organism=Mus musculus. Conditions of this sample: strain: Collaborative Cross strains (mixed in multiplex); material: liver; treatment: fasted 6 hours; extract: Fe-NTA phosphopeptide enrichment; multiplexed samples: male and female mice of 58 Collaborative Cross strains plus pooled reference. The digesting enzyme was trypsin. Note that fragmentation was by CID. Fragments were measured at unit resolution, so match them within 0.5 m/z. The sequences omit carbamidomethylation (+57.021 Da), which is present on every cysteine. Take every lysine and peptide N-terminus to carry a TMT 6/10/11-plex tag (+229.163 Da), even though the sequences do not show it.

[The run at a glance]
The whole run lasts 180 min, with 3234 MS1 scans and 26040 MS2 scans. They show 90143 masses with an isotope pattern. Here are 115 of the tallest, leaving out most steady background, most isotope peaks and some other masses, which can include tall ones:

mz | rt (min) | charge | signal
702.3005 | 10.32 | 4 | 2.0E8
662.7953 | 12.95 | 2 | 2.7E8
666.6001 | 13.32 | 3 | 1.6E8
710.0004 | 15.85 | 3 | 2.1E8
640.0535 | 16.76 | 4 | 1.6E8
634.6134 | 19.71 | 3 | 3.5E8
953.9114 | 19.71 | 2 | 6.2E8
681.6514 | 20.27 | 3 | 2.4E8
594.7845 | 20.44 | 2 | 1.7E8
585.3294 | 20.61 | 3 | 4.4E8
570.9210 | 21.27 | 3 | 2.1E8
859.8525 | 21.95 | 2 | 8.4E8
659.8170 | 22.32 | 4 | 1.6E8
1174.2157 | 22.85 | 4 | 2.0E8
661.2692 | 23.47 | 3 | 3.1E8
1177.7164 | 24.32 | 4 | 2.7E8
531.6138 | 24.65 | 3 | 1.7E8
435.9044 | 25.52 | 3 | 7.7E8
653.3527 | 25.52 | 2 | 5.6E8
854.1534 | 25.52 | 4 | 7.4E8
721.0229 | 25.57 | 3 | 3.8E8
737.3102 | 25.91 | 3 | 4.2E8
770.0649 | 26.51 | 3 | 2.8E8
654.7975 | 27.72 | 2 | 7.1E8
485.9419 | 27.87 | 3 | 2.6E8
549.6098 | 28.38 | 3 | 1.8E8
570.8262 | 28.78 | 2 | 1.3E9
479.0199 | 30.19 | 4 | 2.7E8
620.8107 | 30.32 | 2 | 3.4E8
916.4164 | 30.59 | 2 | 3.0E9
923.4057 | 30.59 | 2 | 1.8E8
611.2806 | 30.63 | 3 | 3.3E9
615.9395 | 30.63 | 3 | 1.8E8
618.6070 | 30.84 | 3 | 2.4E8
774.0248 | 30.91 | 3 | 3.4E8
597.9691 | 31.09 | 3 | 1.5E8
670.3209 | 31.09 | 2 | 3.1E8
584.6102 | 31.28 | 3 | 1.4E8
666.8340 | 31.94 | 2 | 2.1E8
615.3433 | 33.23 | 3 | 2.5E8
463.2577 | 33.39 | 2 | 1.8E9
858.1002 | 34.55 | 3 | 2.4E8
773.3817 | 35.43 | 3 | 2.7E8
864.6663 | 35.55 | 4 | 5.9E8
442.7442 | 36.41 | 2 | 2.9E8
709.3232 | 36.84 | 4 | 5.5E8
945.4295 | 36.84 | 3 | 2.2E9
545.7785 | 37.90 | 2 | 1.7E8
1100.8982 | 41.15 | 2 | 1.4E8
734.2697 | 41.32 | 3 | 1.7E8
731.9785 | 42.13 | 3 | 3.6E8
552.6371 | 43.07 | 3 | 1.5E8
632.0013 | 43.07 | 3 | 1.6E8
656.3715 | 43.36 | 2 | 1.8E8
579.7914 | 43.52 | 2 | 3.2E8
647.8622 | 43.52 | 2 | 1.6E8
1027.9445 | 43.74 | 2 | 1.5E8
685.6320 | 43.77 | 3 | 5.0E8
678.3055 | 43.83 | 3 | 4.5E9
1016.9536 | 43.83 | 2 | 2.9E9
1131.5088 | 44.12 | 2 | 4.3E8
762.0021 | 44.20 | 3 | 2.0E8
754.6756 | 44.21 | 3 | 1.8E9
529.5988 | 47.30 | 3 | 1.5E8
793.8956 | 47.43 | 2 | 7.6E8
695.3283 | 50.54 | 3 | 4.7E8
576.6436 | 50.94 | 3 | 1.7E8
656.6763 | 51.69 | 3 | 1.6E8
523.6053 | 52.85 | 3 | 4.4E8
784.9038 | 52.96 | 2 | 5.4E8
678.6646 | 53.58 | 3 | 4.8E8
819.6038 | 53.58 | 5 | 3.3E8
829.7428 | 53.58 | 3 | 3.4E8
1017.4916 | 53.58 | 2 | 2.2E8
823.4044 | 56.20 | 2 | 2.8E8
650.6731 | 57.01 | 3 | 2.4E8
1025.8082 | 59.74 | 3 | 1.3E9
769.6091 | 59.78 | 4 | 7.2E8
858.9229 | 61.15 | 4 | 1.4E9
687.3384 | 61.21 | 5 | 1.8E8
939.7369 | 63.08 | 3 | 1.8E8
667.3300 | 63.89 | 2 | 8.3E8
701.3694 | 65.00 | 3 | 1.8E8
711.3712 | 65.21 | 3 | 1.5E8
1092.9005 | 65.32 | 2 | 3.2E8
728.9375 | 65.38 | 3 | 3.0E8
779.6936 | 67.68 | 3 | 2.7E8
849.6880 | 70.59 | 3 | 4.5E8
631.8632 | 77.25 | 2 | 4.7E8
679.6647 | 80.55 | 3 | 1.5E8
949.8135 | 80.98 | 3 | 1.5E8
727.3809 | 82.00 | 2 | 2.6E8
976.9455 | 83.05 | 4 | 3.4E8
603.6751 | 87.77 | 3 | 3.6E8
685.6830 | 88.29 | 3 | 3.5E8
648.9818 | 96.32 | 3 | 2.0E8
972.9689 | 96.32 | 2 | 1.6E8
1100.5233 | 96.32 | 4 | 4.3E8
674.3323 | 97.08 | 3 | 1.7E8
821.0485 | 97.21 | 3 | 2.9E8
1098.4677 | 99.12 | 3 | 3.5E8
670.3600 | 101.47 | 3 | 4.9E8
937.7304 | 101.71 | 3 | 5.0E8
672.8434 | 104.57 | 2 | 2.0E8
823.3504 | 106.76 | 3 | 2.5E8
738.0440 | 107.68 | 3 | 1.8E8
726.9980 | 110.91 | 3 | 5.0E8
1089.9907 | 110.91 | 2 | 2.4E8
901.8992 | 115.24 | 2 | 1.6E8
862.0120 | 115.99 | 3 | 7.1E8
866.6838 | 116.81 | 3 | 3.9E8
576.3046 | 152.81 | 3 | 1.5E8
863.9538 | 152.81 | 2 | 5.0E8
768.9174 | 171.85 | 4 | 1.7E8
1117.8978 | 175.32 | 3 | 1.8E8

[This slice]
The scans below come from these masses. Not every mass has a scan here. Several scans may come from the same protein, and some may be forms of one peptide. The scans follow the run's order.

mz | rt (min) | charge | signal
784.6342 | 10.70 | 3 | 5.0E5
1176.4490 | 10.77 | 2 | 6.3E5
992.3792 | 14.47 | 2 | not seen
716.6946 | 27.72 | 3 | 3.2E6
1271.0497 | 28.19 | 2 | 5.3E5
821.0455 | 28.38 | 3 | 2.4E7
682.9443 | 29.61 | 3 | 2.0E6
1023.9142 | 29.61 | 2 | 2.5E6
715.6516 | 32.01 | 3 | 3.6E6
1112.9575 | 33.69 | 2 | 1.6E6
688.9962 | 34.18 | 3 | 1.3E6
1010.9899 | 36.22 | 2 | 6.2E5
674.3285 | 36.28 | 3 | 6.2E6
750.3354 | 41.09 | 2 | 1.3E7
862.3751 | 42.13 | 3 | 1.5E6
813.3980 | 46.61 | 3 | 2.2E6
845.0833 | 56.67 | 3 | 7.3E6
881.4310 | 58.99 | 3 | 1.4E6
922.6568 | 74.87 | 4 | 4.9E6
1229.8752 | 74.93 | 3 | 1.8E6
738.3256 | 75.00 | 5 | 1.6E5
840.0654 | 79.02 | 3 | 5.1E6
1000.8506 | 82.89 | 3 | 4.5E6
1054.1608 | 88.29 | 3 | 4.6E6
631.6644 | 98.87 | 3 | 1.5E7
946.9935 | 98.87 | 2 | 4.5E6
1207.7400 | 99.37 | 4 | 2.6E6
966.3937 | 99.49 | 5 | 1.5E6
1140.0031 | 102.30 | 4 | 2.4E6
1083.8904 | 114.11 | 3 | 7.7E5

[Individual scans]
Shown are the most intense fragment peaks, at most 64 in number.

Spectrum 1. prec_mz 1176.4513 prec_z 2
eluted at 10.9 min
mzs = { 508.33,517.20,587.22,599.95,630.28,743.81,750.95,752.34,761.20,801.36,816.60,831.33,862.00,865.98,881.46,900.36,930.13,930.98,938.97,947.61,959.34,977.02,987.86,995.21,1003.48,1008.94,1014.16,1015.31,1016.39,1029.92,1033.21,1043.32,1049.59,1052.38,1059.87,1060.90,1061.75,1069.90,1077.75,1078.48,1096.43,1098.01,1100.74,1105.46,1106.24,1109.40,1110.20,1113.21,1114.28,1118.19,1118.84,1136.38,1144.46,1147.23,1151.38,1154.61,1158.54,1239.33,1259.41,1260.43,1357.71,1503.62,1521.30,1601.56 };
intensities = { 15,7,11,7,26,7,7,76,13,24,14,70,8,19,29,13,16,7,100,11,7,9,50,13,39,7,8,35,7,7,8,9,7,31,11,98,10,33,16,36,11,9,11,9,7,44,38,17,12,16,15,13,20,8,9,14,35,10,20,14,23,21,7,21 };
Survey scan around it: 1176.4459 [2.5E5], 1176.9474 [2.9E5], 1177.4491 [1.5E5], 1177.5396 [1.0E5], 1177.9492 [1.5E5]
Peak annotations:
750.95: y6
995.21: y8
1110.20: y9
1239.33: y10
1521.30: y12
587.22: b1
831.33: b3
1113.21: b5
1357.71: b7
743.81: b8 2+
1601.56: b9
801.36: b9 2+
987.86: b12 2+
1052.38: b13 2+
900.36: b4-H3PO4
1015.31: b5-H3PO4
1096.43: b5-NH3
1144.46: b6-H3PO4
1259.41: b7-H3PO4
630.28: b7-H3PO4 2+
1503.62: b9-H3PO4
752.34: b9-H3PO4 2+
881.46: b11-H3PO4 2+
938.97: b12-H3PO4 2+
1003.48: b13-H3PO4 2+
1060.90: b14-H3PO4 2+
865.98: y7 or b10 2+
1016.39: b5-H3PO4 isotope
1114.28: b5 isotope
1260.43: b7-H3PO4 isotope
First choice: KEDS(ph)DEDEDEEDEDD, probability 99%
Source protein: Nucleolin (Ncl, P09405)

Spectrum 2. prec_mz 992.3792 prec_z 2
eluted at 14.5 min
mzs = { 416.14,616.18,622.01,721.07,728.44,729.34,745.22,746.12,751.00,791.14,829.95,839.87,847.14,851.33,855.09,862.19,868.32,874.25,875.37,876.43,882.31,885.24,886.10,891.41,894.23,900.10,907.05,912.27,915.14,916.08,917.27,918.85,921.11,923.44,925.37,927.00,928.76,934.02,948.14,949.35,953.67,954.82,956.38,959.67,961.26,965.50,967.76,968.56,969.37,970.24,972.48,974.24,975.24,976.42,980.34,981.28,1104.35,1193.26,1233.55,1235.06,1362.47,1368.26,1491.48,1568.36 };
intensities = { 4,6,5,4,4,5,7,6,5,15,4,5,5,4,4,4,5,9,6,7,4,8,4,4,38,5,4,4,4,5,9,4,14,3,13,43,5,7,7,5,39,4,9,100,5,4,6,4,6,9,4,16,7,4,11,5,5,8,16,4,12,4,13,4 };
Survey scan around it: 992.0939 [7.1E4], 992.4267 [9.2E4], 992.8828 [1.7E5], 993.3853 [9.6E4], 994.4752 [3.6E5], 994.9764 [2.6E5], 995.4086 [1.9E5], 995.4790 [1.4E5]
Peak annotations:
622.01: y5
751.00: y6
1368.26: y11
1568.36: y13
416.14: b2
616.18: b4
745.22: b5
874.25: b6
1104.35: b8
1233.55: b9
1362.47: b10
1491.48: b11
862.19: y7-H2O
875.37: b6 isotope
First choice: SVAEEEDDEEEDEDD, probability 90%
Source protein: Nucleolin (Ncl, P09405)

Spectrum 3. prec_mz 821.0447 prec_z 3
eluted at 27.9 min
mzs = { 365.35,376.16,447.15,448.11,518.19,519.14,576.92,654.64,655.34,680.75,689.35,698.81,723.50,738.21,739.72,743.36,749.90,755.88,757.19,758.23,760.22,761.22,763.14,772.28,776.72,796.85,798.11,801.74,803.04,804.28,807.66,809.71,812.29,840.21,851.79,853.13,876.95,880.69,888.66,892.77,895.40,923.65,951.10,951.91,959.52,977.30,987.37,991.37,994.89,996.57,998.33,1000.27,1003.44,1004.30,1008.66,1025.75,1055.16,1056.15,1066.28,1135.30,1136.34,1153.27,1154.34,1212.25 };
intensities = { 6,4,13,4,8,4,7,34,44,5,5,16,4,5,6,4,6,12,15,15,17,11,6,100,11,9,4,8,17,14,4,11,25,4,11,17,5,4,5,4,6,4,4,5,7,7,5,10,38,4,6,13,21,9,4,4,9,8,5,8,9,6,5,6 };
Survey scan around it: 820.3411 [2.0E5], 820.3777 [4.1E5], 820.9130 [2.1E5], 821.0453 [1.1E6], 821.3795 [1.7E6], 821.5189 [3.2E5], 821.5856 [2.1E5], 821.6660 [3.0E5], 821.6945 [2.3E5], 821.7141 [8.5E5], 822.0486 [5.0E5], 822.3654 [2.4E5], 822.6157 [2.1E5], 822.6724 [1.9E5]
Peak annotations:
447.15: y4
518.19: y5
757.19: y8
1000.27: y10
654.64: y14 2+
738.21: y15 2+
803.04: y16 2+
851.79: y17 2+
760.22: b6
1153.27: b9
853.13: b15 2+
689.35: y15-H3PO4 2+
448.11: y4 isotope
761.22: b6 isotope
First choice: ASVASDPES(ph)PPGGNEPAAASGQR, probability 85% or anything else, probability 15%
Source protein: mRNA cap guanine-N(7) methyltransferase (Rnmt, Q9D0L8)

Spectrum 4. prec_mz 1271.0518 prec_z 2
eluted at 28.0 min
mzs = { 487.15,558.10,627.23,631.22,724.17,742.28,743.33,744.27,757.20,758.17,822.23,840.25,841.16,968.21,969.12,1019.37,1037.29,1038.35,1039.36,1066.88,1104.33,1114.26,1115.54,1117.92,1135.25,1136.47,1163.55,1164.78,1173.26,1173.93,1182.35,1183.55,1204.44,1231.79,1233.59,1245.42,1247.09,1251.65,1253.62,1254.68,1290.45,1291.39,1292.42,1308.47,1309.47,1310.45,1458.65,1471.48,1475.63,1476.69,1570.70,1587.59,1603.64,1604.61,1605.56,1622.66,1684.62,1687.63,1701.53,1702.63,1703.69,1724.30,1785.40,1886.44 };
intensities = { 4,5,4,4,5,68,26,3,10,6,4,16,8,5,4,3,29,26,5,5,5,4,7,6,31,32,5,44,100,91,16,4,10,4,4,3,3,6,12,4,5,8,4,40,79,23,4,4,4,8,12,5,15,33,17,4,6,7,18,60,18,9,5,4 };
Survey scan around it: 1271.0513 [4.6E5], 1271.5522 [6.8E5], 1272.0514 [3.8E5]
Peak annotations:
757.20: y8
1114.26: y12
1308.47: y14
1475.63: y15
1604.61: y16
1701.53: y17
487.15: b3
558.10: b4
840.25: b6
1290.45: y14-H2O
1291.39: y14-NH3
1587.59: y16-NH3
1603.64: y17-H3PO4
1684.62: y17-NH3
627.23: b5-H3PO4
742.28: b6-H3PO4
822.23: b6-H2O
968.21: b8-H3PO4
1135.25: b9-H3PO4
743.33: b6-H3PO4 isotope
758.17: y8 isotope
841.16: b6 isotope
969.12: b8-H3PO4 isotope
1292.42: y14-NH3 isotope
1605.56: y16 isotope
First choice: ASVAS(ph)DPES(ph)PPGGNEPAAASGQR, probability 70% or AS(ph)VASDPES(ph)PPGGNEPAAASGQR, probability 15%
Same sequence; the site is what is uncertain.
Source protein: mRNA cap guanine-N(7) methyltransferase (Rnmt, Q9D0L8)

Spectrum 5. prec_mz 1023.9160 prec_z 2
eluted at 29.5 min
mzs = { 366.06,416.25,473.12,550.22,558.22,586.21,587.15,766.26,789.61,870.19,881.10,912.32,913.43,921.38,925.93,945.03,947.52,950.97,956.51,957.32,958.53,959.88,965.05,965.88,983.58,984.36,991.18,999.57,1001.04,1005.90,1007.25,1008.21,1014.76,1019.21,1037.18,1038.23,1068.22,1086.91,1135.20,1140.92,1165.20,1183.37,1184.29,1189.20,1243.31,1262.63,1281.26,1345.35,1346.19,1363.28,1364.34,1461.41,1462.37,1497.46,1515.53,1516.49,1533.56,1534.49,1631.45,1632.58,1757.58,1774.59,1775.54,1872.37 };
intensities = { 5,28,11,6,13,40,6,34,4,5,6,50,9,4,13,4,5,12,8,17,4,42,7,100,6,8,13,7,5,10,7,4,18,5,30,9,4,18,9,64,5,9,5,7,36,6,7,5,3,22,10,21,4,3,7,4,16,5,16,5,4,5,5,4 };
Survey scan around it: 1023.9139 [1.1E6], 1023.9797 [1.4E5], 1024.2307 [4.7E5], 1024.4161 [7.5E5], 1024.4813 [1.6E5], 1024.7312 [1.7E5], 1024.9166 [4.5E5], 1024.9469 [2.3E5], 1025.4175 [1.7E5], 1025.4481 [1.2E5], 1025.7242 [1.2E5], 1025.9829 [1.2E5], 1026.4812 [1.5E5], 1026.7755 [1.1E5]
Peak annotations:
550.22: y4
766.26: y6
881.10: y7
1135.20: y9
1364.34: y11
1461.41: y12
1631.45: y14
416.25: b2
473.12: b3
586.21: b4
912.32: b7
999.57: b8
1497.46: b12
1757.58: b14
1037.18: y9-H3PO4
1363.28: y12-H3PO4
1533.56: y14-H3PO4
1183.37: b10-H3PO4
1774.59: b15-H3PO4
558.22: a4
1014.76: precursor-H2O 2+
587.15: b4 isotope
913.43: b7 isotope
1038.23: y9-H3PO4 isotope
1184.29: b10-H3PO4 isotope
1462.37: y12 isotope
1534.49: y14-H3PO4 isotope
1632.58: y14 isotope
1775.54: b15-H3PO4 isotope
First choice: ADGIPNDSS(ph)DSEMEDR, probability 90% or ADGIPNDS(ph)SDSEMEDR, probability 10%
Same sequence; the site is what is uncertain.
Source protein: 3'-5' RNA helicase YTHDC2 (Ythdc2, B2RR83)

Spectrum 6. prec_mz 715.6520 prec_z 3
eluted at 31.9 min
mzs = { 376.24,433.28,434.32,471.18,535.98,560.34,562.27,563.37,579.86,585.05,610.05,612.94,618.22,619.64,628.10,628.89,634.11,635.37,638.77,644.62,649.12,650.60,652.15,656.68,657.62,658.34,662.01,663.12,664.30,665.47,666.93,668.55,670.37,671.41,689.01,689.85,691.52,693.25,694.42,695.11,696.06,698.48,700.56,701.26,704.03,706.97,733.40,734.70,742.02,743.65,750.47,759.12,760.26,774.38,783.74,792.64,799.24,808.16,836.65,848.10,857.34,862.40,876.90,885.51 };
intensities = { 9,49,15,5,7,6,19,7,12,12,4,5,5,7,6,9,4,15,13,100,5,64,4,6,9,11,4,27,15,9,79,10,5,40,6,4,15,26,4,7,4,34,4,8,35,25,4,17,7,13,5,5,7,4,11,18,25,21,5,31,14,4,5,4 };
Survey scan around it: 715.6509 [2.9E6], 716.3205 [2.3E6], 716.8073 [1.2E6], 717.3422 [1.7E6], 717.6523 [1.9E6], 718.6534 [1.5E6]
Peak annotations:
376.24: y1
433.28: y2
562.27: y3
560.34: b4
760.26: b6
774.38: y5-H2O
585.05: b10-H3PO4 2+
848.10: b14-H2O 2+
693.25: y10 2+ or b12-H3PO4 2+
792.64: b13 2+ or y5
434.32: y2 isotope
563.37: y3 isotope
First choice: ASATSLS(ph)GS(ph)DSETEGK, probability 35% or ASATSLS(ph)GSDS(ph)ETEGK, probability 20% or ASATSLSGS(ph)DS(ph)ETEGK, probability 10% or ASATS(ph)LSGS(ph)DSETEGK, probability 10% or anything else, probability 25%
Same sequence; the site is what is uncertain.
Source protein: Cap-specific mRNA (nucleoside-2'-O-)-methyltransferase 1 (Cmtr1, Q9DBC3), if the peptide is right

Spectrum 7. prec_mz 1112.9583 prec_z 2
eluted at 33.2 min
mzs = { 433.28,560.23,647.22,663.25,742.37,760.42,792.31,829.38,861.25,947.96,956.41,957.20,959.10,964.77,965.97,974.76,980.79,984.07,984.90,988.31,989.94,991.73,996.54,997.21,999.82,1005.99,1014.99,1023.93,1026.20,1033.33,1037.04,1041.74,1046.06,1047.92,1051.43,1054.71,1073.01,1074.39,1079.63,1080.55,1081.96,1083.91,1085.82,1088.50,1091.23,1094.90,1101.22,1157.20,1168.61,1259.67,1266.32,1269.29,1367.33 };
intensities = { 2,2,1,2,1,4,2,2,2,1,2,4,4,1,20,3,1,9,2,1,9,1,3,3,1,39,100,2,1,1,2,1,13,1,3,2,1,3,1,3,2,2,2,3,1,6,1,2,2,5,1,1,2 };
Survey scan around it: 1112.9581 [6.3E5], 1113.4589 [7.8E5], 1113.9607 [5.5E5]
Peak annotations:
433.28: y2
1074.39: y7
760.42: b6
1367.33: y10-H3PO4
829.38: b7-H3PO4
1168.61: b10-H3PO4
First choice: ASATSLS(ph)GS(ph)DS(ph)ETEGK, probability 90%
Source protein: Cap-specific mRNA (nucleoside-2'-O-)-methyltransferase 1 (Cmtr1, Q9DBC3)

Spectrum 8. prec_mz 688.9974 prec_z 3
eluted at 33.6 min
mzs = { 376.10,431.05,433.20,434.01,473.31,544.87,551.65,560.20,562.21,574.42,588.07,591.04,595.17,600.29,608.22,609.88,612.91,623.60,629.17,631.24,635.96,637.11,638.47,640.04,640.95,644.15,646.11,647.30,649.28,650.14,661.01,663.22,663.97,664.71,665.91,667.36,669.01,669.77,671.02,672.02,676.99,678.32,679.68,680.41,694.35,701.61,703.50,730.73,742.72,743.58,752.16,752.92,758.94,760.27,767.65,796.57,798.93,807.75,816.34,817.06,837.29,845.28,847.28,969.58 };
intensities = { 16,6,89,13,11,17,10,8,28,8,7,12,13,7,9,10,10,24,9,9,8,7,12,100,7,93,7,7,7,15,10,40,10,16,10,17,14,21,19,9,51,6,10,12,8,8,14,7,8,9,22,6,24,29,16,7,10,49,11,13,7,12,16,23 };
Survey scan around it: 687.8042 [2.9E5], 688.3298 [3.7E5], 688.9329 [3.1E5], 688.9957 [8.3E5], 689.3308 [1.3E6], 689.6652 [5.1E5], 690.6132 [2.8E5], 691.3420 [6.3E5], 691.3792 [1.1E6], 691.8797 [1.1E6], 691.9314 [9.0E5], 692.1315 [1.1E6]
Peak annotations:
376.10: y1
433.20: y2
562.21: y3
663.22: y4
609.88: y9 2+
560.20: b4
760.27: b6
847.28: b7
701.61: b12 2+
752.16: b13 2+
845.28: b15 2+
644.15: y10-H2O 2+
629.17: b5-H2O
544.87: b10-H3PO4 2+
588.07: b11-H3PO4 2+
807.75: b14-H2O 2+
434.01: y2 isotope
First choice: ASATSLSGS(ph)DSETEGK, probability 70% or ASATSLSGSDS(ph)ETEGK, probability 15% or ASATSLS(ph)GSDSETEGK, probability 10%
Same sequence; the site is what is uncertain.
Source protein: Cap-specific mRNA (nucleoside-2'-O-)-methyltransferase 1 (Cmtr1, Q9DBC3)

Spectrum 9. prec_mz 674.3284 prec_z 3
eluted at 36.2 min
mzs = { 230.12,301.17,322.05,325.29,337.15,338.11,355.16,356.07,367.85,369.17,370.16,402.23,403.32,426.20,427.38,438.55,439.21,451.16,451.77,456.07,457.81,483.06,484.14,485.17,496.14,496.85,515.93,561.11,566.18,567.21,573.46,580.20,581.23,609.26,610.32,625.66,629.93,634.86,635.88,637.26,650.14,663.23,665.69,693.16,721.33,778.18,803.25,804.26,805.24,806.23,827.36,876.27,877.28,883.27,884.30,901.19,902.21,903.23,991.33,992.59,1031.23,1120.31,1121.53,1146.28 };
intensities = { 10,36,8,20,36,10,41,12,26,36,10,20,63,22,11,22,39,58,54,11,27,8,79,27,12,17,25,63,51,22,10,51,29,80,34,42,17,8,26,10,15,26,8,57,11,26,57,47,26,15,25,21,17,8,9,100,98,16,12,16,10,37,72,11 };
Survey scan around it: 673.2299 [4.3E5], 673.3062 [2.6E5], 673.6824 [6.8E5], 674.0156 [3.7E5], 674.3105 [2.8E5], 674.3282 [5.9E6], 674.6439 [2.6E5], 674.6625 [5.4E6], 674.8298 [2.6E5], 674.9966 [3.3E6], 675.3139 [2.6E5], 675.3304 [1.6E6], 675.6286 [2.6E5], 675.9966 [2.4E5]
Peak annotations:
369.17: y3
426.20: y4
483.06: y5
580.20: y6
901.19: y9
451.16: y9 2+
515.93: y10 2+
573.46: y11 2+
693.16: y14 2+
301.17: b1
566.18: b4
637.26: b5
876.27: b8
991.33: b9
496.14: b9 2+
1120.31: b10
561.11: b10 2+
325.29: y7-H3PO4 2+
402.23: y9-H3PO4 2+
778.18: b16-H3PO4 2+
567.21: b4 isotope
First choice: APPAAPAADEPGS(ph)PGGPPR, probability 99%
Source protein: Isoform 2 of NHS-like protein 3 (Nhsl3, A2A7S8-2)

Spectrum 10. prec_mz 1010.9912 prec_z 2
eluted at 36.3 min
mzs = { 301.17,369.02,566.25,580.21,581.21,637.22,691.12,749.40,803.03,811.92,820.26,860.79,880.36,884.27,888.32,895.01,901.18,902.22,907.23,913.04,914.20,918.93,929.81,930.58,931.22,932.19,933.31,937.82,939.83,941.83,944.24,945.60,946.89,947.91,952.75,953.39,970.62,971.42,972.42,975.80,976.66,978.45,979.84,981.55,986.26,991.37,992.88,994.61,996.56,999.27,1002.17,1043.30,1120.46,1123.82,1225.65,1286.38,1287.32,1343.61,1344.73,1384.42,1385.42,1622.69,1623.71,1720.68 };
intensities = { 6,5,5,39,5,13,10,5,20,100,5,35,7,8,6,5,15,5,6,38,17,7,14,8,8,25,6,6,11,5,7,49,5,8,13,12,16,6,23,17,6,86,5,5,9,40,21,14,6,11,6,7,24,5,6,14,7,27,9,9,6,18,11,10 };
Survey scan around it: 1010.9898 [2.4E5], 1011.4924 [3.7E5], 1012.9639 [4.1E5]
Same neutral mass as scan 9, in a different charge state and at about the same time. Recurring here: that scan's b1, b4, b5, b9, b10, y3, y6 and y9.
Peak annotations:
369.02: y3
580.21: y6
901.18: y9
1384.42: y14
1720.68: y18
860.79: y18 2+
301.17: b1
566.25: b4
637.22: b5
991.37: b9
1120.46: b10
884.27: y9-NH3
932.19: y10-H3PO4
1286.38: y14-H3PO4
1622.69: y18-H3PO4
811.92: y18-H3PO4 2+
1343.61: b13-H3PO4
581.21: y6 isotope
902.22: y9 isotope
933.31: y10-H3PO4 isotope
1344.73: b13-H3PO4 isotope
1385.42: y14 isotope
First choice: APPAAPAADEPGS(ph)PGGPPR, probability 99%
Source protein: Isoform 2 of NHS-like protein 3 (Nhsl3, A2A7S8-2)

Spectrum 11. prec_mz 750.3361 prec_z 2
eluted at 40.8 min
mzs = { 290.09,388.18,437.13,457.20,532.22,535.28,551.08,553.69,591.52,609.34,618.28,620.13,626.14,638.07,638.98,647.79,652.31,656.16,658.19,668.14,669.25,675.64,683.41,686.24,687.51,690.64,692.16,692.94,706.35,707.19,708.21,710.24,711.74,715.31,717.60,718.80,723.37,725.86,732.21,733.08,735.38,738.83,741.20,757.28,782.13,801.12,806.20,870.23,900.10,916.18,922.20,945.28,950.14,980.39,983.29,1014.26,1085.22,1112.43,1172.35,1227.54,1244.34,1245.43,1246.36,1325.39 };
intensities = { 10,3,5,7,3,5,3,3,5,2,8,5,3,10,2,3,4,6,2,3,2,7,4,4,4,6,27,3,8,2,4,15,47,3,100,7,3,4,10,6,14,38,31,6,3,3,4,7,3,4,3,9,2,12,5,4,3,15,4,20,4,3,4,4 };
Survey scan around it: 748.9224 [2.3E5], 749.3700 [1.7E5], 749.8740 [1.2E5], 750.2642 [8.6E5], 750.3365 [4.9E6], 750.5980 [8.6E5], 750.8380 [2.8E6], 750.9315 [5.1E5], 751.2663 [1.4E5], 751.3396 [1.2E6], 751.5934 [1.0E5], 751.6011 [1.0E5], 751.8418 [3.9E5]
Peak annotations:
290.09: y2
532.22: y4
945.28: y7
388.18: b2
1325.39: b9
457.20: b3-H3PO4
620.13: b4-H3PO4
870.23: b6-H3PO4
983.29: b7-H3PO4
1227.54: b9-H3PO4
1112.43: y8 or b8-H3PO4
741.20: precursor-H2O 2+
First choice: SAS(ph)YSYLEDR, probability 85% or SASYS(ph)YLEDR, probability 10%
Same sequence; the site is what is uncertain.
Source protein: Protein phosphatase 1 regulatory subunit 12A (Ppp1r12a, Q9DBR7)

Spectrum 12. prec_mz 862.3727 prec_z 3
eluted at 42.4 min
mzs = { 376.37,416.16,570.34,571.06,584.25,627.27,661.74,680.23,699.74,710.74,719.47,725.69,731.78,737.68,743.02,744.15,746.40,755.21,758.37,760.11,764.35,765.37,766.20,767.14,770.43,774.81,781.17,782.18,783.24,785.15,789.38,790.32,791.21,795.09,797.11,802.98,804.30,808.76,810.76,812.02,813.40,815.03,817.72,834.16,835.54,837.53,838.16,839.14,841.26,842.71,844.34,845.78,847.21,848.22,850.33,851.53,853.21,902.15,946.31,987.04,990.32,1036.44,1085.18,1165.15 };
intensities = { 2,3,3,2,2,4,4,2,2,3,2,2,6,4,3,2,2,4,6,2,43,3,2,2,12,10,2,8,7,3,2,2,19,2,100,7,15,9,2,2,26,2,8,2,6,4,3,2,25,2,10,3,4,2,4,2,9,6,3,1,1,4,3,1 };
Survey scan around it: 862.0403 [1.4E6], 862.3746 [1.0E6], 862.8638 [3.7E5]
Peak annotations: nothing assigned
First choice: unidentified

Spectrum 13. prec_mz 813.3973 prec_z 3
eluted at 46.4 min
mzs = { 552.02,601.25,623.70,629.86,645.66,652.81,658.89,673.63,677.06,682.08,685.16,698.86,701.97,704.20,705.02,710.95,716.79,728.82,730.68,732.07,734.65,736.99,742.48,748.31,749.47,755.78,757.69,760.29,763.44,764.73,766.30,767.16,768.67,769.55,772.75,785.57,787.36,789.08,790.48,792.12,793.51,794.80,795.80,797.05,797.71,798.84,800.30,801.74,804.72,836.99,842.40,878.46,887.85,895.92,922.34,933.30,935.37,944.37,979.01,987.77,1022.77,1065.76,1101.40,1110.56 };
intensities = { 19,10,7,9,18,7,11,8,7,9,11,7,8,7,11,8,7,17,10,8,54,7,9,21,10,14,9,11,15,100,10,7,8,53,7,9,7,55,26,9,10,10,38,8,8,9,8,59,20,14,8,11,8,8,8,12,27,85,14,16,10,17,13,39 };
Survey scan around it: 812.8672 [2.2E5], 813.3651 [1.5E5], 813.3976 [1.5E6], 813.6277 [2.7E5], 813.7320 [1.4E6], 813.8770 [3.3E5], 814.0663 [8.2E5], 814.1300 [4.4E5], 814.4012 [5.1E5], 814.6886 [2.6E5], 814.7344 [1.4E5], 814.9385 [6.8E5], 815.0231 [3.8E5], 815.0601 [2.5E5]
Peak annotations:
766.30: y8
701.97: y15 2+
795.80: y17 2+
801.74: b14 2+
836.99: b15 2+
944.37: b17 2+
987.77: b18 2+
748.31: y8-H2O
673.63: b12-H3PO4 2+
716.79: b13-H3PO4 2+
749.47: y8-H2O isotope
First choice: AVSS(ph)PPTSPRPGSAATISSSASN, probability 20% or AVSSPPTS(ph)PRPGSAATISSSASN, probability 10% or anything else, probability 70%
Same sequence; the site is what is uncertain.
Source protein: Signal recognition particle subunit SRP72 (Srp72, F8VQC1), if the peptide is right

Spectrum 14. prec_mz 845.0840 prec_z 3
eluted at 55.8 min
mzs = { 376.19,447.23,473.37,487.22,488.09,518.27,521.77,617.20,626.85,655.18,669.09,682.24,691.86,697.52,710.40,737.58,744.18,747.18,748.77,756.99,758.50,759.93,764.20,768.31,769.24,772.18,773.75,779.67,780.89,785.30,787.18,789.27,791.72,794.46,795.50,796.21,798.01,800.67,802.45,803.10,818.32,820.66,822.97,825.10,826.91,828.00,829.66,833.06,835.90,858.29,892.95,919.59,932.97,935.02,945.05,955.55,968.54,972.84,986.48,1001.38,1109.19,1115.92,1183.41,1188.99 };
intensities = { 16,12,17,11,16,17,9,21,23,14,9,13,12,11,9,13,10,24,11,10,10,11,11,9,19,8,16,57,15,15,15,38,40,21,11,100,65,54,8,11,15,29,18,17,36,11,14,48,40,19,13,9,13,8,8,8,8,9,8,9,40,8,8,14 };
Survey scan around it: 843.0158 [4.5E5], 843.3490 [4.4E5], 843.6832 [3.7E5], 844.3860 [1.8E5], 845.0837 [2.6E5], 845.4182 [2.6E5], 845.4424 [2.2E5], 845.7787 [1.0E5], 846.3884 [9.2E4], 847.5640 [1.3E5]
Peak annotations:
376.19: y1
447.23: y2
518.27: y3
655.18: y4
769.24: y5
955.55: y7
626.85: y10 2+
748.77: y12 2+
833.06: b13 2+
935.02: y16-H3PO4 2+
697.52: b11-H3PO4 2+
First choice: HLSS(ph)TSDDEPLSSVNHAAK, probability 35% or HLSSTS(ph)DDEPLSSVNHAAK, probability 35% or HLSST(ph)SDDEPLSSVNHAAK, probability 15% or HLS(ph)STSDDEPLSSVNHAAK, probability 15%
Same sequence; the site is what is uncertain.
Source protein: Cap-specific mRNA (nucleoside-2'-O-)-methyltransferase 1 (Cmtr1, Q9DBC3)

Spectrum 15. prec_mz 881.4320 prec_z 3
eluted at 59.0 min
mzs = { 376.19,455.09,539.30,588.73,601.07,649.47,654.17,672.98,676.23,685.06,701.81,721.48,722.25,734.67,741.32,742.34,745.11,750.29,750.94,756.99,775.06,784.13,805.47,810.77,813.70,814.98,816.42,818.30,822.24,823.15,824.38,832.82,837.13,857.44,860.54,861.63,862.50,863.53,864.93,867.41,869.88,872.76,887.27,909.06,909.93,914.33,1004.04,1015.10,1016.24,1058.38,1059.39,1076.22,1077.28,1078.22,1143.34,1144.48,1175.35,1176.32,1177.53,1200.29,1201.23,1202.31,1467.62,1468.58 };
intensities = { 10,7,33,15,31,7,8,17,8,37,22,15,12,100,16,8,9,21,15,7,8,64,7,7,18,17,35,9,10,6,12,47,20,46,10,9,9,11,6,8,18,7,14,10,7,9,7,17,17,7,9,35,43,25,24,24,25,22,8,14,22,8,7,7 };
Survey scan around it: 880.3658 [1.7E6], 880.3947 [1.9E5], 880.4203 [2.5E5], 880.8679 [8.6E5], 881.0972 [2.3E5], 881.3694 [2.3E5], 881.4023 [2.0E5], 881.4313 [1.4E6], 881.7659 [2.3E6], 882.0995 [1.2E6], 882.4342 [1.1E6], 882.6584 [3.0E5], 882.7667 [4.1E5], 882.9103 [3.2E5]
Peak annotations:
376.19: y1
539.30: y2
654.17: y3
741.32: y4
909.06: y6
455.09: y6 2+
1076.22: y7
1175.35: y8
750.29: y12 2+
914.33: y15 2+
745.11: b4
816.42: b5
887.27: b6
1143.34: b8
1200.29: b9
649.47: b10 2+
685.06: b11 2+
1467.62: b12
734.67: b12 2+
784.13: b13 2+
1058.38: y7-H2O
1077.28: y8-H3PO4
805.47: y13-H2O 2+
864.93: y15-H3PO4 2+
818.30: b14-H3PO4 2+
588.73: y9-H3PO4 2+ or y8 2+
672.98: y11-H3PO4 2+ or y10 2+
742.34: y4 isotope
909.93: y6 isotope
1078.22: y8-H3PO4 isotope
1176.32: y8 isotope
1468.58: b12 isotope
First choice: QEEEAAQQGPAVVS(ph)PASDYK, probability 99%
Source protein: Sperm-associated antigen 7 (Spag7, Q7TNE3)

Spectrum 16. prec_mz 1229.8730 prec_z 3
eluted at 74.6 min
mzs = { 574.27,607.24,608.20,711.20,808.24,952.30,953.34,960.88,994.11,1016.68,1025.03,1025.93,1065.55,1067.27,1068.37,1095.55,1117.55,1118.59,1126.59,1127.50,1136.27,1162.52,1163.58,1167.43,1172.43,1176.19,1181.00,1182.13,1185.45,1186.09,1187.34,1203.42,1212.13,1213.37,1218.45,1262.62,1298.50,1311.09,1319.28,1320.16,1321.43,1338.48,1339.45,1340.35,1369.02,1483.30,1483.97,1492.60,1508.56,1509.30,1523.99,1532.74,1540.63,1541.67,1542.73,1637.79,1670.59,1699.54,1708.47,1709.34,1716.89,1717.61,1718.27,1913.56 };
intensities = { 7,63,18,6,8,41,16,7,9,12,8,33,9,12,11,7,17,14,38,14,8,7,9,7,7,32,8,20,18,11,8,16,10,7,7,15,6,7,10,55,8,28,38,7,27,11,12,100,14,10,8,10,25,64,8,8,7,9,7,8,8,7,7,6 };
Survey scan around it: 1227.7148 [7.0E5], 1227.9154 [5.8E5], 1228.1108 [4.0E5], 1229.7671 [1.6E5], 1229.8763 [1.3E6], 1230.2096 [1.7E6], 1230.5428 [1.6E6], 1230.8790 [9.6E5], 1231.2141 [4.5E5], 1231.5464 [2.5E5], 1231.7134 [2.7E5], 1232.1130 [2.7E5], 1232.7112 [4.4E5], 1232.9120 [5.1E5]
Peak annotations:
607.24: y4
952.30: y7
1067.27: y8
574.27: b4
808.24: b6
1095.55: b8
1338.48: b10
1540.63: b12
1163.58: b18 2+
1311.09: b20 2+
1369.02: b21 2+
1483.97: b23 2+
1126.59: y18-H3PO4 2+
1298.50: y21-H3PO4 2+
1508.56: y24-H3PO4 2+
1321.43: b10-NH3
1218.45: b19-H2O 2+
1492.60: b24-H3PO4 2+
608.20: y4 isotope
953.34: y7 isotope
First choice: STGVSFWTQDSDENEQERQS(ph)DTEDGSSK, probability 85% or STGVSFWTQDS(ph)DENEQERQSDTEDGSSK, probability 10%
Same sequence; the site is what is uncertain.
Source protein: Protein phosphatase 1 regulatory subunit 12A (Ppp1r12a, Q9DBR7)

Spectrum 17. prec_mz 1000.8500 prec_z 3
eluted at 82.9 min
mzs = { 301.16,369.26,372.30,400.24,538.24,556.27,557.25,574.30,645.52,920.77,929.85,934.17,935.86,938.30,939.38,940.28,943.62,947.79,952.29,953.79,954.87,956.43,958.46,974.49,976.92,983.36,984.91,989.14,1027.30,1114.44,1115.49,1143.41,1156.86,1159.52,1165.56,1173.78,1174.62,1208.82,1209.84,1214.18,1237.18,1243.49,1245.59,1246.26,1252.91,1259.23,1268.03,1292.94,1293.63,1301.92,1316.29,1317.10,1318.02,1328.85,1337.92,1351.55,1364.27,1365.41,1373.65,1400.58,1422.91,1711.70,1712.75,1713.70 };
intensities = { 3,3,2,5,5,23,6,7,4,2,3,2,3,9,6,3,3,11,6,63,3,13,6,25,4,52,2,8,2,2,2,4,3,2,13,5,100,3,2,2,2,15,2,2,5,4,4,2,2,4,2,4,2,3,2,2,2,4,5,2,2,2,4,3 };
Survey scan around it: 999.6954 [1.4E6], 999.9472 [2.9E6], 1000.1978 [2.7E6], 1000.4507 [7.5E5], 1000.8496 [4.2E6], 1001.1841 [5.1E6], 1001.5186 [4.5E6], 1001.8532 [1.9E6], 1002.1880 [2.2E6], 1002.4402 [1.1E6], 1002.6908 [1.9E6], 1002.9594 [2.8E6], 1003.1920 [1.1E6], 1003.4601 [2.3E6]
Peak annotations:
369.26: y3
1328.85: y13
1711.70: y18
983.36: y20 2+
1165.56: y23 2+
1214.18: y24 2+
301.16: b1
400.24: b2
574.30: b4
1208.82: y25-H3PO4 2+
1301.92: y27-H3PO4 2+
556.27: b4-H2O
1268.03: b25-H3PO4 2+
1316.29: b26-H3PO4 2+
938.30: b18-H3PO4 2+ or b8-H3PO4
974.49: y20-NH3 2+ or y20-H2O 2+
557.25: b4-H2O isotope
First choice: AVSSPPTS(ph)PRPGSAATISSSASNIVPPR, probability 65% or AVSSPPTSPRPGS(ph)AATISSSASNIVPPR, probability 15% or AVSSPPTSPRPGSAAT(ph)ISSSASNIVPPR, probability 5% or anything else, probability 15%
Same sequence; the site is what is uncertain.
Source protein: Signal recognition particle subunit SRP72 (Srp72, F8VQC1)

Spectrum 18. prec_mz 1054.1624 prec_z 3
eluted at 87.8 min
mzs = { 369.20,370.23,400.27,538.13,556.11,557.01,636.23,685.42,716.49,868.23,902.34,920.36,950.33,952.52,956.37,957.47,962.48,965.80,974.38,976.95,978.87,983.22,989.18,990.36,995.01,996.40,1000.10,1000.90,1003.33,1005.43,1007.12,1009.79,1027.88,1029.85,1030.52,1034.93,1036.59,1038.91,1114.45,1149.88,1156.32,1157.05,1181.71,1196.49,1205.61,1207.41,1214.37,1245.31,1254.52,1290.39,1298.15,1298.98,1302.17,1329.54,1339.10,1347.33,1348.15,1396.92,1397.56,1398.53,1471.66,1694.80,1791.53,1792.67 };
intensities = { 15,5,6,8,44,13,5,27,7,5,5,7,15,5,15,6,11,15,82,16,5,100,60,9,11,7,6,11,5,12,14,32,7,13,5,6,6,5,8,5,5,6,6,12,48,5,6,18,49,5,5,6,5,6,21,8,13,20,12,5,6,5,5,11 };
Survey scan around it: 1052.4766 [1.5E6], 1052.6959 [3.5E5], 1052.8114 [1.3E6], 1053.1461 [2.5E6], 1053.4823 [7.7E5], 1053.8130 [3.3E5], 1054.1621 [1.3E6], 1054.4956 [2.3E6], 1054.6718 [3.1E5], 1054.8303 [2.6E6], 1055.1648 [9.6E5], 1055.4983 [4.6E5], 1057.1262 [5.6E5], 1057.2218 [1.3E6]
Peak annotations:
369.20: y3
1694.80: y17
974.38: y19 2+
1205.61: y23 2+
1254.52: y24 2+
400.27: b2
1114.45: b20 2+
1149.88: b21 2+
1347.33: b24 2+
1396.92: b25 2+
1245.31: y24-H2O 2+
556.11: b4-H3PO4
978.87: b18-H3PO4 2+
1298.15: b24-H3PO4 2+
965.80: y19-H2O 2+ or y19-NH3 2+
1196.49: y23-H2O 2+ or b9-NH3
370.23: y3 isotope
557.01: b4-H3PO4 isotope
First choice: AVSS(ph)PPTS(ph)PRPGSAATISSSAS(ph)NIVPPR, probability 25% or AVSS(ph)PPTSPRPGSAATIS(ph)SSAS(ph)NIVPPR, probability 10% or AVSS(ph)PPTSPRPGSAAT(ph)ISSSAS(ph)NIVPPR, probability 5% or AVS(ph)SPPTS(ph)PRPGSAATISSSAS(ph)NIVPPR, probability 5% or anything else, probability 55%
Same sequence; the site is what is uncertain.
Source protein: Signal recognition particle subunit SRP72 (Srp72, F8VQC1), if the peptide is right

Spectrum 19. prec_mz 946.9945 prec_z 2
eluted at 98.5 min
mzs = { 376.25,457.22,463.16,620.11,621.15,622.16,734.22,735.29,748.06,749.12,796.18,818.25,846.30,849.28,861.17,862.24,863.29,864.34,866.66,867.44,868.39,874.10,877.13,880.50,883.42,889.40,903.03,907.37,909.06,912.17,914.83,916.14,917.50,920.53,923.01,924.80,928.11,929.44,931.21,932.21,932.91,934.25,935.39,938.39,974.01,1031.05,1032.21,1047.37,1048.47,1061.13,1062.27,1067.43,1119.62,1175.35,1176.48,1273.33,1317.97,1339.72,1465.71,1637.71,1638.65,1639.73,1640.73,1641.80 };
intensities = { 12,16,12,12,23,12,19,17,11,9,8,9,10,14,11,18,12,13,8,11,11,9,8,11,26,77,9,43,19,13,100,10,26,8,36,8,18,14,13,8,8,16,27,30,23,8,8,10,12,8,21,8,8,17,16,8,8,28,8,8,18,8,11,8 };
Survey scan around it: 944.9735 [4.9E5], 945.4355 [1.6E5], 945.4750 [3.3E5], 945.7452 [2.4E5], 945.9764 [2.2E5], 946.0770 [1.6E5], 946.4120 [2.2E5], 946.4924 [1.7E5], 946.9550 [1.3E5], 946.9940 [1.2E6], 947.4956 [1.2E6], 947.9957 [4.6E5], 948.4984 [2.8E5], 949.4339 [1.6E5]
Peak annotations:
376.25: y1
463.16: y2
621.15: y4
734.22: y5
934.25: y7
1047.37: y8
1175.35: y10
457.22: b3-H3PO4
620.11: b4-H3PO4
748.06: b6-H3PO4
861.17: b7-H3PO4
818.25: a6
846.30: b6 or y6-NH3
622.16: y4 isotope
First choice: TGS(ph)YGALAEISASK, probability 65% or T(ph)GSYGALAEISASK, probability 30%
Same sequence; the site is what is uncertain.
Source protein: Protein phosphatase 1 regulatory subunit 12A (Ppp1r12a, Q9DBR7)

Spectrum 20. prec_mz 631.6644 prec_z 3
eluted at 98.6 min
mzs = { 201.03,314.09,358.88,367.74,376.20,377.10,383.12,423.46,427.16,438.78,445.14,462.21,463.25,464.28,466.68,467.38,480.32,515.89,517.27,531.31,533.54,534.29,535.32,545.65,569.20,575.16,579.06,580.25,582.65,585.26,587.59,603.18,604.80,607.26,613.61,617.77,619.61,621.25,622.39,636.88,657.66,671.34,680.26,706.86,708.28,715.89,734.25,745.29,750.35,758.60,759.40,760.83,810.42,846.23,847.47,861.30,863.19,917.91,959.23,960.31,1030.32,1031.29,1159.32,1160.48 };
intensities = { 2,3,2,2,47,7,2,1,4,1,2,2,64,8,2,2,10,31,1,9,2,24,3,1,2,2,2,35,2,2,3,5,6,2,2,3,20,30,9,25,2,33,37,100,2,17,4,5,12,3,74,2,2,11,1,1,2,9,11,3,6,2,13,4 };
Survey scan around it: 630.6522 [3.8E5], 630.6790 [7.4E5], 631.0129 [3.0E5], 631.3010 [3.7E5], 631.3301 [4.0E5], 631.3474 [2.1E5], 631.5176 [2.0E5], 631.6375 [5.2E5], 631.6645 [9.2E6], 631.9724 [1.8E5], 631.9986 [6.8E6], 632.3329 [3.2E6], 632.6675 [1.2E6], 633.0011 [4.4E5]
Peak annotations:
376.20: y1
463.25: y2
534.29: y3
621.25: y4
734.25: y5
846.23: b6
959.23: b7
480.32: b7 2+
1030.32: b8
515.89: b8 2+
1159.32: b9
580.25: b9 2+
636.88: b10 2+
680.26: b11 2+
715.89: b12 2+
759.40: b13 2+
603.18: y4-H2O
861.30: b7-H3PO4
466.68: b8-H3PO4 2+
531.31: b9-H3PO4 2+
587.59: b10-H3PO4 2+
671.34: b11-H2O 2+
706.86: b12-H2O 2+
750.35: b13-H2O 2+
377.10: y1 isotope
464.28: y2 isotope
535.32: y3 isotope
622.39: y4 isotope
960.31: b7 isotope
1031.29: b8 isotope
1160.48: b9 isotope
First choice: TGS(ph)YGALAEISASK, probability 65% or TGSY(ph)GALAEISASK, probability 20% or T(ph)GSYGALAEISASK, probability 15%
Same sequence; the site is what is uncertain.
Source protein: Protein phosphatase 1 regulatory subunit 12A (Ppp1r12a, Q9DBR7)

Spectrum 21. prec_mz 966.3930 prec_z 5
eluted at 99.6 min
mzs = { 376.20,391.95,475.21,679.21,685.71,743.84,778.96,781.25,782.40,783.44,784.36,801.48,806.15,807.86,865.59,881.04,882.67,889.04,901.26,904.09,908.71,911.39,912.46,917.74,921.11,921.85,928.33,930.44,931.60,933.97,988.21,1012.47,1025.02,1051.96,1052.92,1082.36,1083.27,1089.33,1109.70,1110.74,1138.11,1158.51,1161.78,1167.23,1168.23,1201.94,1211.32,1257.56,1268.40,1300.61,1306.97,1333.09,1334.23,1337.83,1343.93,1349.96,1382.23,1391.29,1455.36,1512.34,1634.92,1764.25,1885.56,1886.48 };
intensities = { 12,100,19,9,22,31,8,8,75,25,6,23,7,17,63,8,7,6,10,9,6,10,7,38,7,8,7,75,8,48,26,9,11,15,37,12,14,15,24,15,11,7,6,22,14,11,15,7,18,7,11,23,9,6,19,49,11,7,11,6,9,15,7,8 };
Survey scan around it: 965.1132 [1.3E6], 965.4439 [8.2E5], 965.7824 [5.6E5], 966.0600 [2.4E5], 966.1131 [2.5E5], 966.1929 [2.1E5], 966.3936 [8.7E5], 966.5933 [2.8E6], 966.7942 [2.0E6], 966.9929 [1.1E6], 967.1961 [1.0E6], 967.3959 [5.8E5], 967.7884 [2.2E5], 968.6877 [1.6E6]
Relative to scan 1, the neutral mass is about 2476.04 Da heavier. The peaks in common include scan 1's b8 2+, b9 2+ and b12 2+.
Peak annotations:
376.20: y1
475.21: y2
782.40: y5
391.95: y5 2+
911.39: y6
1025.02: y15 2+
1082.36: y16 2+
679.21: b7 2+
743.84: b8 2+
801.48: b9 2+
865.59: b10 2+
930.44: b11 2+
988.21: b12 2+
1109.70: b14 2+
1167.23: b15 2+
1211.32: b16 2+
1268.40: b17 2+
1333.09: b18 2+
1455.36: b20 2+
1512.34: b21 2+
1634.92: b23 2+
1885.56: b27 2+
1138.11: y17-H2O 2+
1161.78: b16-H3PO4 2+
783.44: y5 isotope
912.46: y6 isotope
First choice: KEDS(ph)DEDEDEEDEDDSDEDEDDEEEDEFEPPIVK, probability 98%
Source protein: Nucleolin (Ncl, P09405)

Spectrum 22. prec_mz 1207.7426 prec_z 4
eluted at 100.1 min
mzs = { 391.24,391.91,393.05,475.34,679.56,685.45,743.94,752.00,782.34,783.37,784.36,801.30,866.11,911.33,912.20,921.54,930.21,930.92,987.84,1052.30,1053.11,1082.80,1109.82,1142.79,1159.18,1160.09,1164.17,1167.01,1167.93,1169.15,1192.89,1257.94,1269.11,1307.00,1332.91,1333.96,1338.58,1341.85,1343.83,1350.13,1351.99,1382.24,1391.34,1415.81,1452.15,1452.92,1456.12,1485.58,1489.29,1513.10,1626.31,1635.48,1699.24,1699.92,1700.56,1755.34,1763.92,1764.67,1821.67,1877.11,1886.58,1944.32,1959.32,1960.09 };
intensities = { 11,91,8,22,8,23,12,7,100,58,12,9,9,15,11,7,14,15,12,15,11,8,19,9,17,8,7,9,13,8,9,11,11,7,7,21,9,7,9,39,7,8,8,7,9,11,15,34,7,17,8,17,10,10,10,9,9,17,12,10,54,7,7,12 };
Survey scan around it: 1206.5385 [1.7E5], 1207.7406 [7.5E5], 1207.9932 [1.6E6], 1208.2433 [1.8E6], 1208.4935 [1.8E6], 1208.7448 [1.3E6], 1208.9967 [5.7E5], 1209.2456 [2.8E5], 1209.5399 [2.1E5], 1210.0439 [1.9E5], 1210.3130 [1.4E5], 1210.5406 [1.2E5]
The same neutral mass as scan 21, at another charge and at about the same time. Shared peaks include scan 21's b12 2+, b14 2+, b18 2+, y2, y5, y5 2+, y6 and y16 2+.
Peak annotations:
475.34: y2
685.45: y4
782.34: y5
391.91: y5 2+
911.33: y6
1082.80: y16 2+
1485.58: y23 2+
679.56: b7 2+
743.94: b8 2+
801.30: b9 2+
866.11: b10 2+
930.21: b11 2+
987.84: b12 2+
1052.30: b13 2+
1109.82: b14 2+
1332.91: b18 2+
1699.24: b24 2+
1763.92: b25 2+
1959.32: b28 2+
1341.85: b19-H3PO4 2+
1877.11: b27-NH3 2+ or b27-H2O 2+
783.37: y5 isotope
912.20: y6 isotope
First choice: KEDS(ph)DEDEDEEDEDDSDEDEDDEEEDEFEPPIVK, probability 99%
Source protein: Nucleolin (Ncl, P09405)

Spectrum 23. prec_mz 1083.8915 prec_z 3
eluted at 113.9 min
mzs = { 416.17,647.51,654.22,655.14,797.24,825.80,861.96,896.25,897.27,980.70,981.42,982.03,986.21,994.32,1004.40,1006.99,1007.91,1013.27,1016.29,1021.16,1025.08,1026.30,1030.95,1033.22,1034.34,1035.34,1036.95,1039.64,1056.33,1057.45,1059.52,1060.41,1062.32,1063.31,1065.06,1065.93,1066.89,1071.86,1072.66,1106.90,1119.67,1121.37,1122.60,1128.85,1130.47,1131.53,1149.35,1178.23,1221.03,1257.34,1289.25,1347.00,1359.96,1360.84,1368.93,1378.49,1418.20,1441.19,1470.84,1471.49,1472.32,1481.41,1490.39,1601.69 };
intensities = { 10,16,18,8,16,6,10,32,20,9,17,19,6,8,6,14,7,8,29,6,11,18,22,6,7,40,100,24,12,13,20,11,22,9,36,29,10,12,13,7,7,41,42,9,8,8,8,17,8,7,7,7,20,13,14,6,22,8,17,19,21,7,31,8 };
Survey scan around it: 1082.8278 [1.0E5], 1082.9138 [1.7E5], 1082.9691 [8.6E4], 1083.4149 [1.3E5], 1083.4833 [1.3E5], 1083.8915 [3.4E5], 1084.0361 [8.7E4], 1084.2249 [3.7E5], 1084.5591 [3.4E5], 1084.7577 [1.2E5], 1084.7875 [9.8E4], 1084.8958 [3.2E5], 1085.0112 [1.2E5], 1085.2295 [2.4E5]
Peak annotations:
654.22: y5
1481.41: y12
825.80: y14 2+
1016.29: y18 2+
1065.06: y19 2+
1128.85: y20 2+
1418.20: y26 2+
416.17: b1
797.24: b5
896.25: b6
1121.37: b8
986.21: b17 2+
1106.90: b19 2+
1347.00: b23 2+
1178.23: y22-H3PO4 2+
1359.96: y25-H2O 2+
1441.19: b25-H3PO4 2+
1368.93: y25 2+ or y26-H3PO4 2+
655.14: y5 isotope
897.27: b6 isotope
First choice: WPQGVVPQPPPSTPATTEITTT(ph)PERPR, probability 55% or WPQGVVPQPPPSTPATTEITT(ph)TPERPR, probability 10% or WPQGVVPQPPPSTPATTEIT(ph)TTPERPR, probability 10% or anything else, probability 25%
Same sequence; the site is what is uncertain.
Source protein: Multifunctional protein CAD (Cad, B2RQC6), if the peptide is right

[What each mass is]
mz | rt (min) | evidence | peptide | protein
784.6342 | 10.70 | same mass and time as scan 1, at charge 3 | KEDS(ph)DEDEDEEDEDD | Ncl
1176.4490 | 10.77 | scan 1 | KEDS(ph)DEDEDEEDEDD | Ncl
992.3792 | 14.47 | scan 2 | SVAEEEDDEEEDEDD | Ncl
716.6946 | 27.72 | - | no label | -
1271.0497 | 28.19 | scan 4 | ASVAS(ph)DPES(ph)PPGGNEPAAASGQR (site uncertain) | Rnmt
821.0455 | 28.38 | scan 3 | ASVASDPES(ph)PPGGNEPAAASGQR | Rnmt
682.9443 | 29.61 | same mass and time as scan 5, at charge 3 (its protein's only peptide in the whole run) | ADGIPNDSS(ph)DSEMEDR (site uncertain) | Ythdc2 (rests on one peptide)
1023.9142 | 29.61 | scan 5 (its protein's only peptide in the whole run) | ADGIPNDSS(ph)DSEMEDR (site uncertain) | Ythdc2 (rests on one peptide)
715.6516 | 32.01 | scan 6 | ASATSLS(ph)GS(ph)DSETEGK (only a guess) | Cmtr1, if the peptide is right
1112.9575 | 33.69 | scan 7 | ASATSLS(ph)GS(ph)DS(ph)ETEGK | Cmtr1
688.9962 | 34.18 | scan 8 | ASATSLSGS(ph)DSETEGK (site uncertain) | Cmtr1
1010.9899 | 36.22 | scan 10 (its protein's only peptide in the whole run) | APPAAPAADEPGS(ph)PGGPPR | Nhsl3 (rests on one peptide)
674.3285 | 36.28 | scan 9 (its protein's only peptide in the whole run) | APPAAPAADEPGS(ph)PGGPPR | Nhsl3 (rests on one peptide)
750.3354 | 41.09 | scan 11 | SAS(ph)YSYLEDR (site uncertain) | Ppp1r12a
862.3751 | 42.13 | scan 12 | no label | -
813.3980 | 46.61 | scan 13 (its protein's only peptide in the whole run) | AVSS(ph)PPTSPRPGSAATISSSASN (only a guess) | Srp72, if the peptide is right (rests on one peptide)
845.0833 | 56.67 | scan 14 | HLSS(ph)TSDDEPLSSVNHAAK (site uncertain) | Cmtr1
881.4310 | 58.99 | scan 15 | QEEEAAQQGPAVVS(ph)PASDYK | Spag7
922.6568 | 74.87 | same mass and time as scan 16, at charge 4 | STGVSFWTQDSDENEQERQS(ph)DTEDGSSK (site uncertain) | Ppp1r12a
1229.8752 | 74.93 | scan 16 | STGVSFWTQDSDENEQERQS(ph)DTEDGSSK (site uncertain) | Ppp1r12a
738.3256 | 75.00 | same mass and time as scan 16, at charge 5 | STGVSFWTQDSDENEQERQS(ph)DTEDGSSK (site uncertain) | Ppp1r12a
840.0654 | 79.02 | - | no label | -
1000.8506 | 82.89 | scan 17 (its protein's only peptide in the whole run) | AVSSPPTS(ph)PRPGSAATISSSASNIVPPR (site uncertain) | Srp72 (rests on one peptide)
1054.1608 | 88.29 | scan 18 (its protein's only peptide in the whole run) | AVSS(ph)PPTS(ph)PRPGSAATISSSAS(ph)NIVPPR (only a guess) | Srp72, if the peptide is right (rests on one peptide)
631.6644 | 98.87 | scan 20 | TGS(ph)YGALAEISASK (site uncertain) | Ppp1r12a
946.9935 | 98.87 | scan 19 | TGS(ph)YGALAEISASK (site uncertain) | Ppp1r12a
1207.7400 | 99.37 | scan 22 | KEDS(ph)DEDEDEEDEDDSDEDEDDEEEDEFEPPIVK | Ncl
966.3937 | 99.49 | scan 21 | KEDS(ph)DEDEDEEDEDDSDEDEDDEEEDEFEPPIVK | Ncl
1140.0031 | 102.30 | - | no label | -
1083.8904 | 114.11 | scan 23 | WPQGVVPQPPPSTPATTEITTT(ph)PERPR (uncertain) | Cad, if the peptide is right

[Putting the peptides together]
- Scans 1, 2, 21 and 22: 3 peptides of Nucleolin (Ncl, P09405). These scans cover residues 142-175 and 238-252 of its 707 residues.
- Scans 7, 8 and 14: 2 peptides of Cap-specific mRNA (nucleoside-2'-O-)-methyltransferase 1 (Cmtr1, Q9DBC3). These scans cover residues 25-59 of its 837 residues. Scan 6 may belong here too.
- Scans 11, 16, 19 and 20: 3 peptides of Protein phosphatase 1 regulatory subunit 12A (Ppp1r12a, Q9DBR7). These scans cover residues 443-456, 851-878 and 907-916 of its 1029 residues.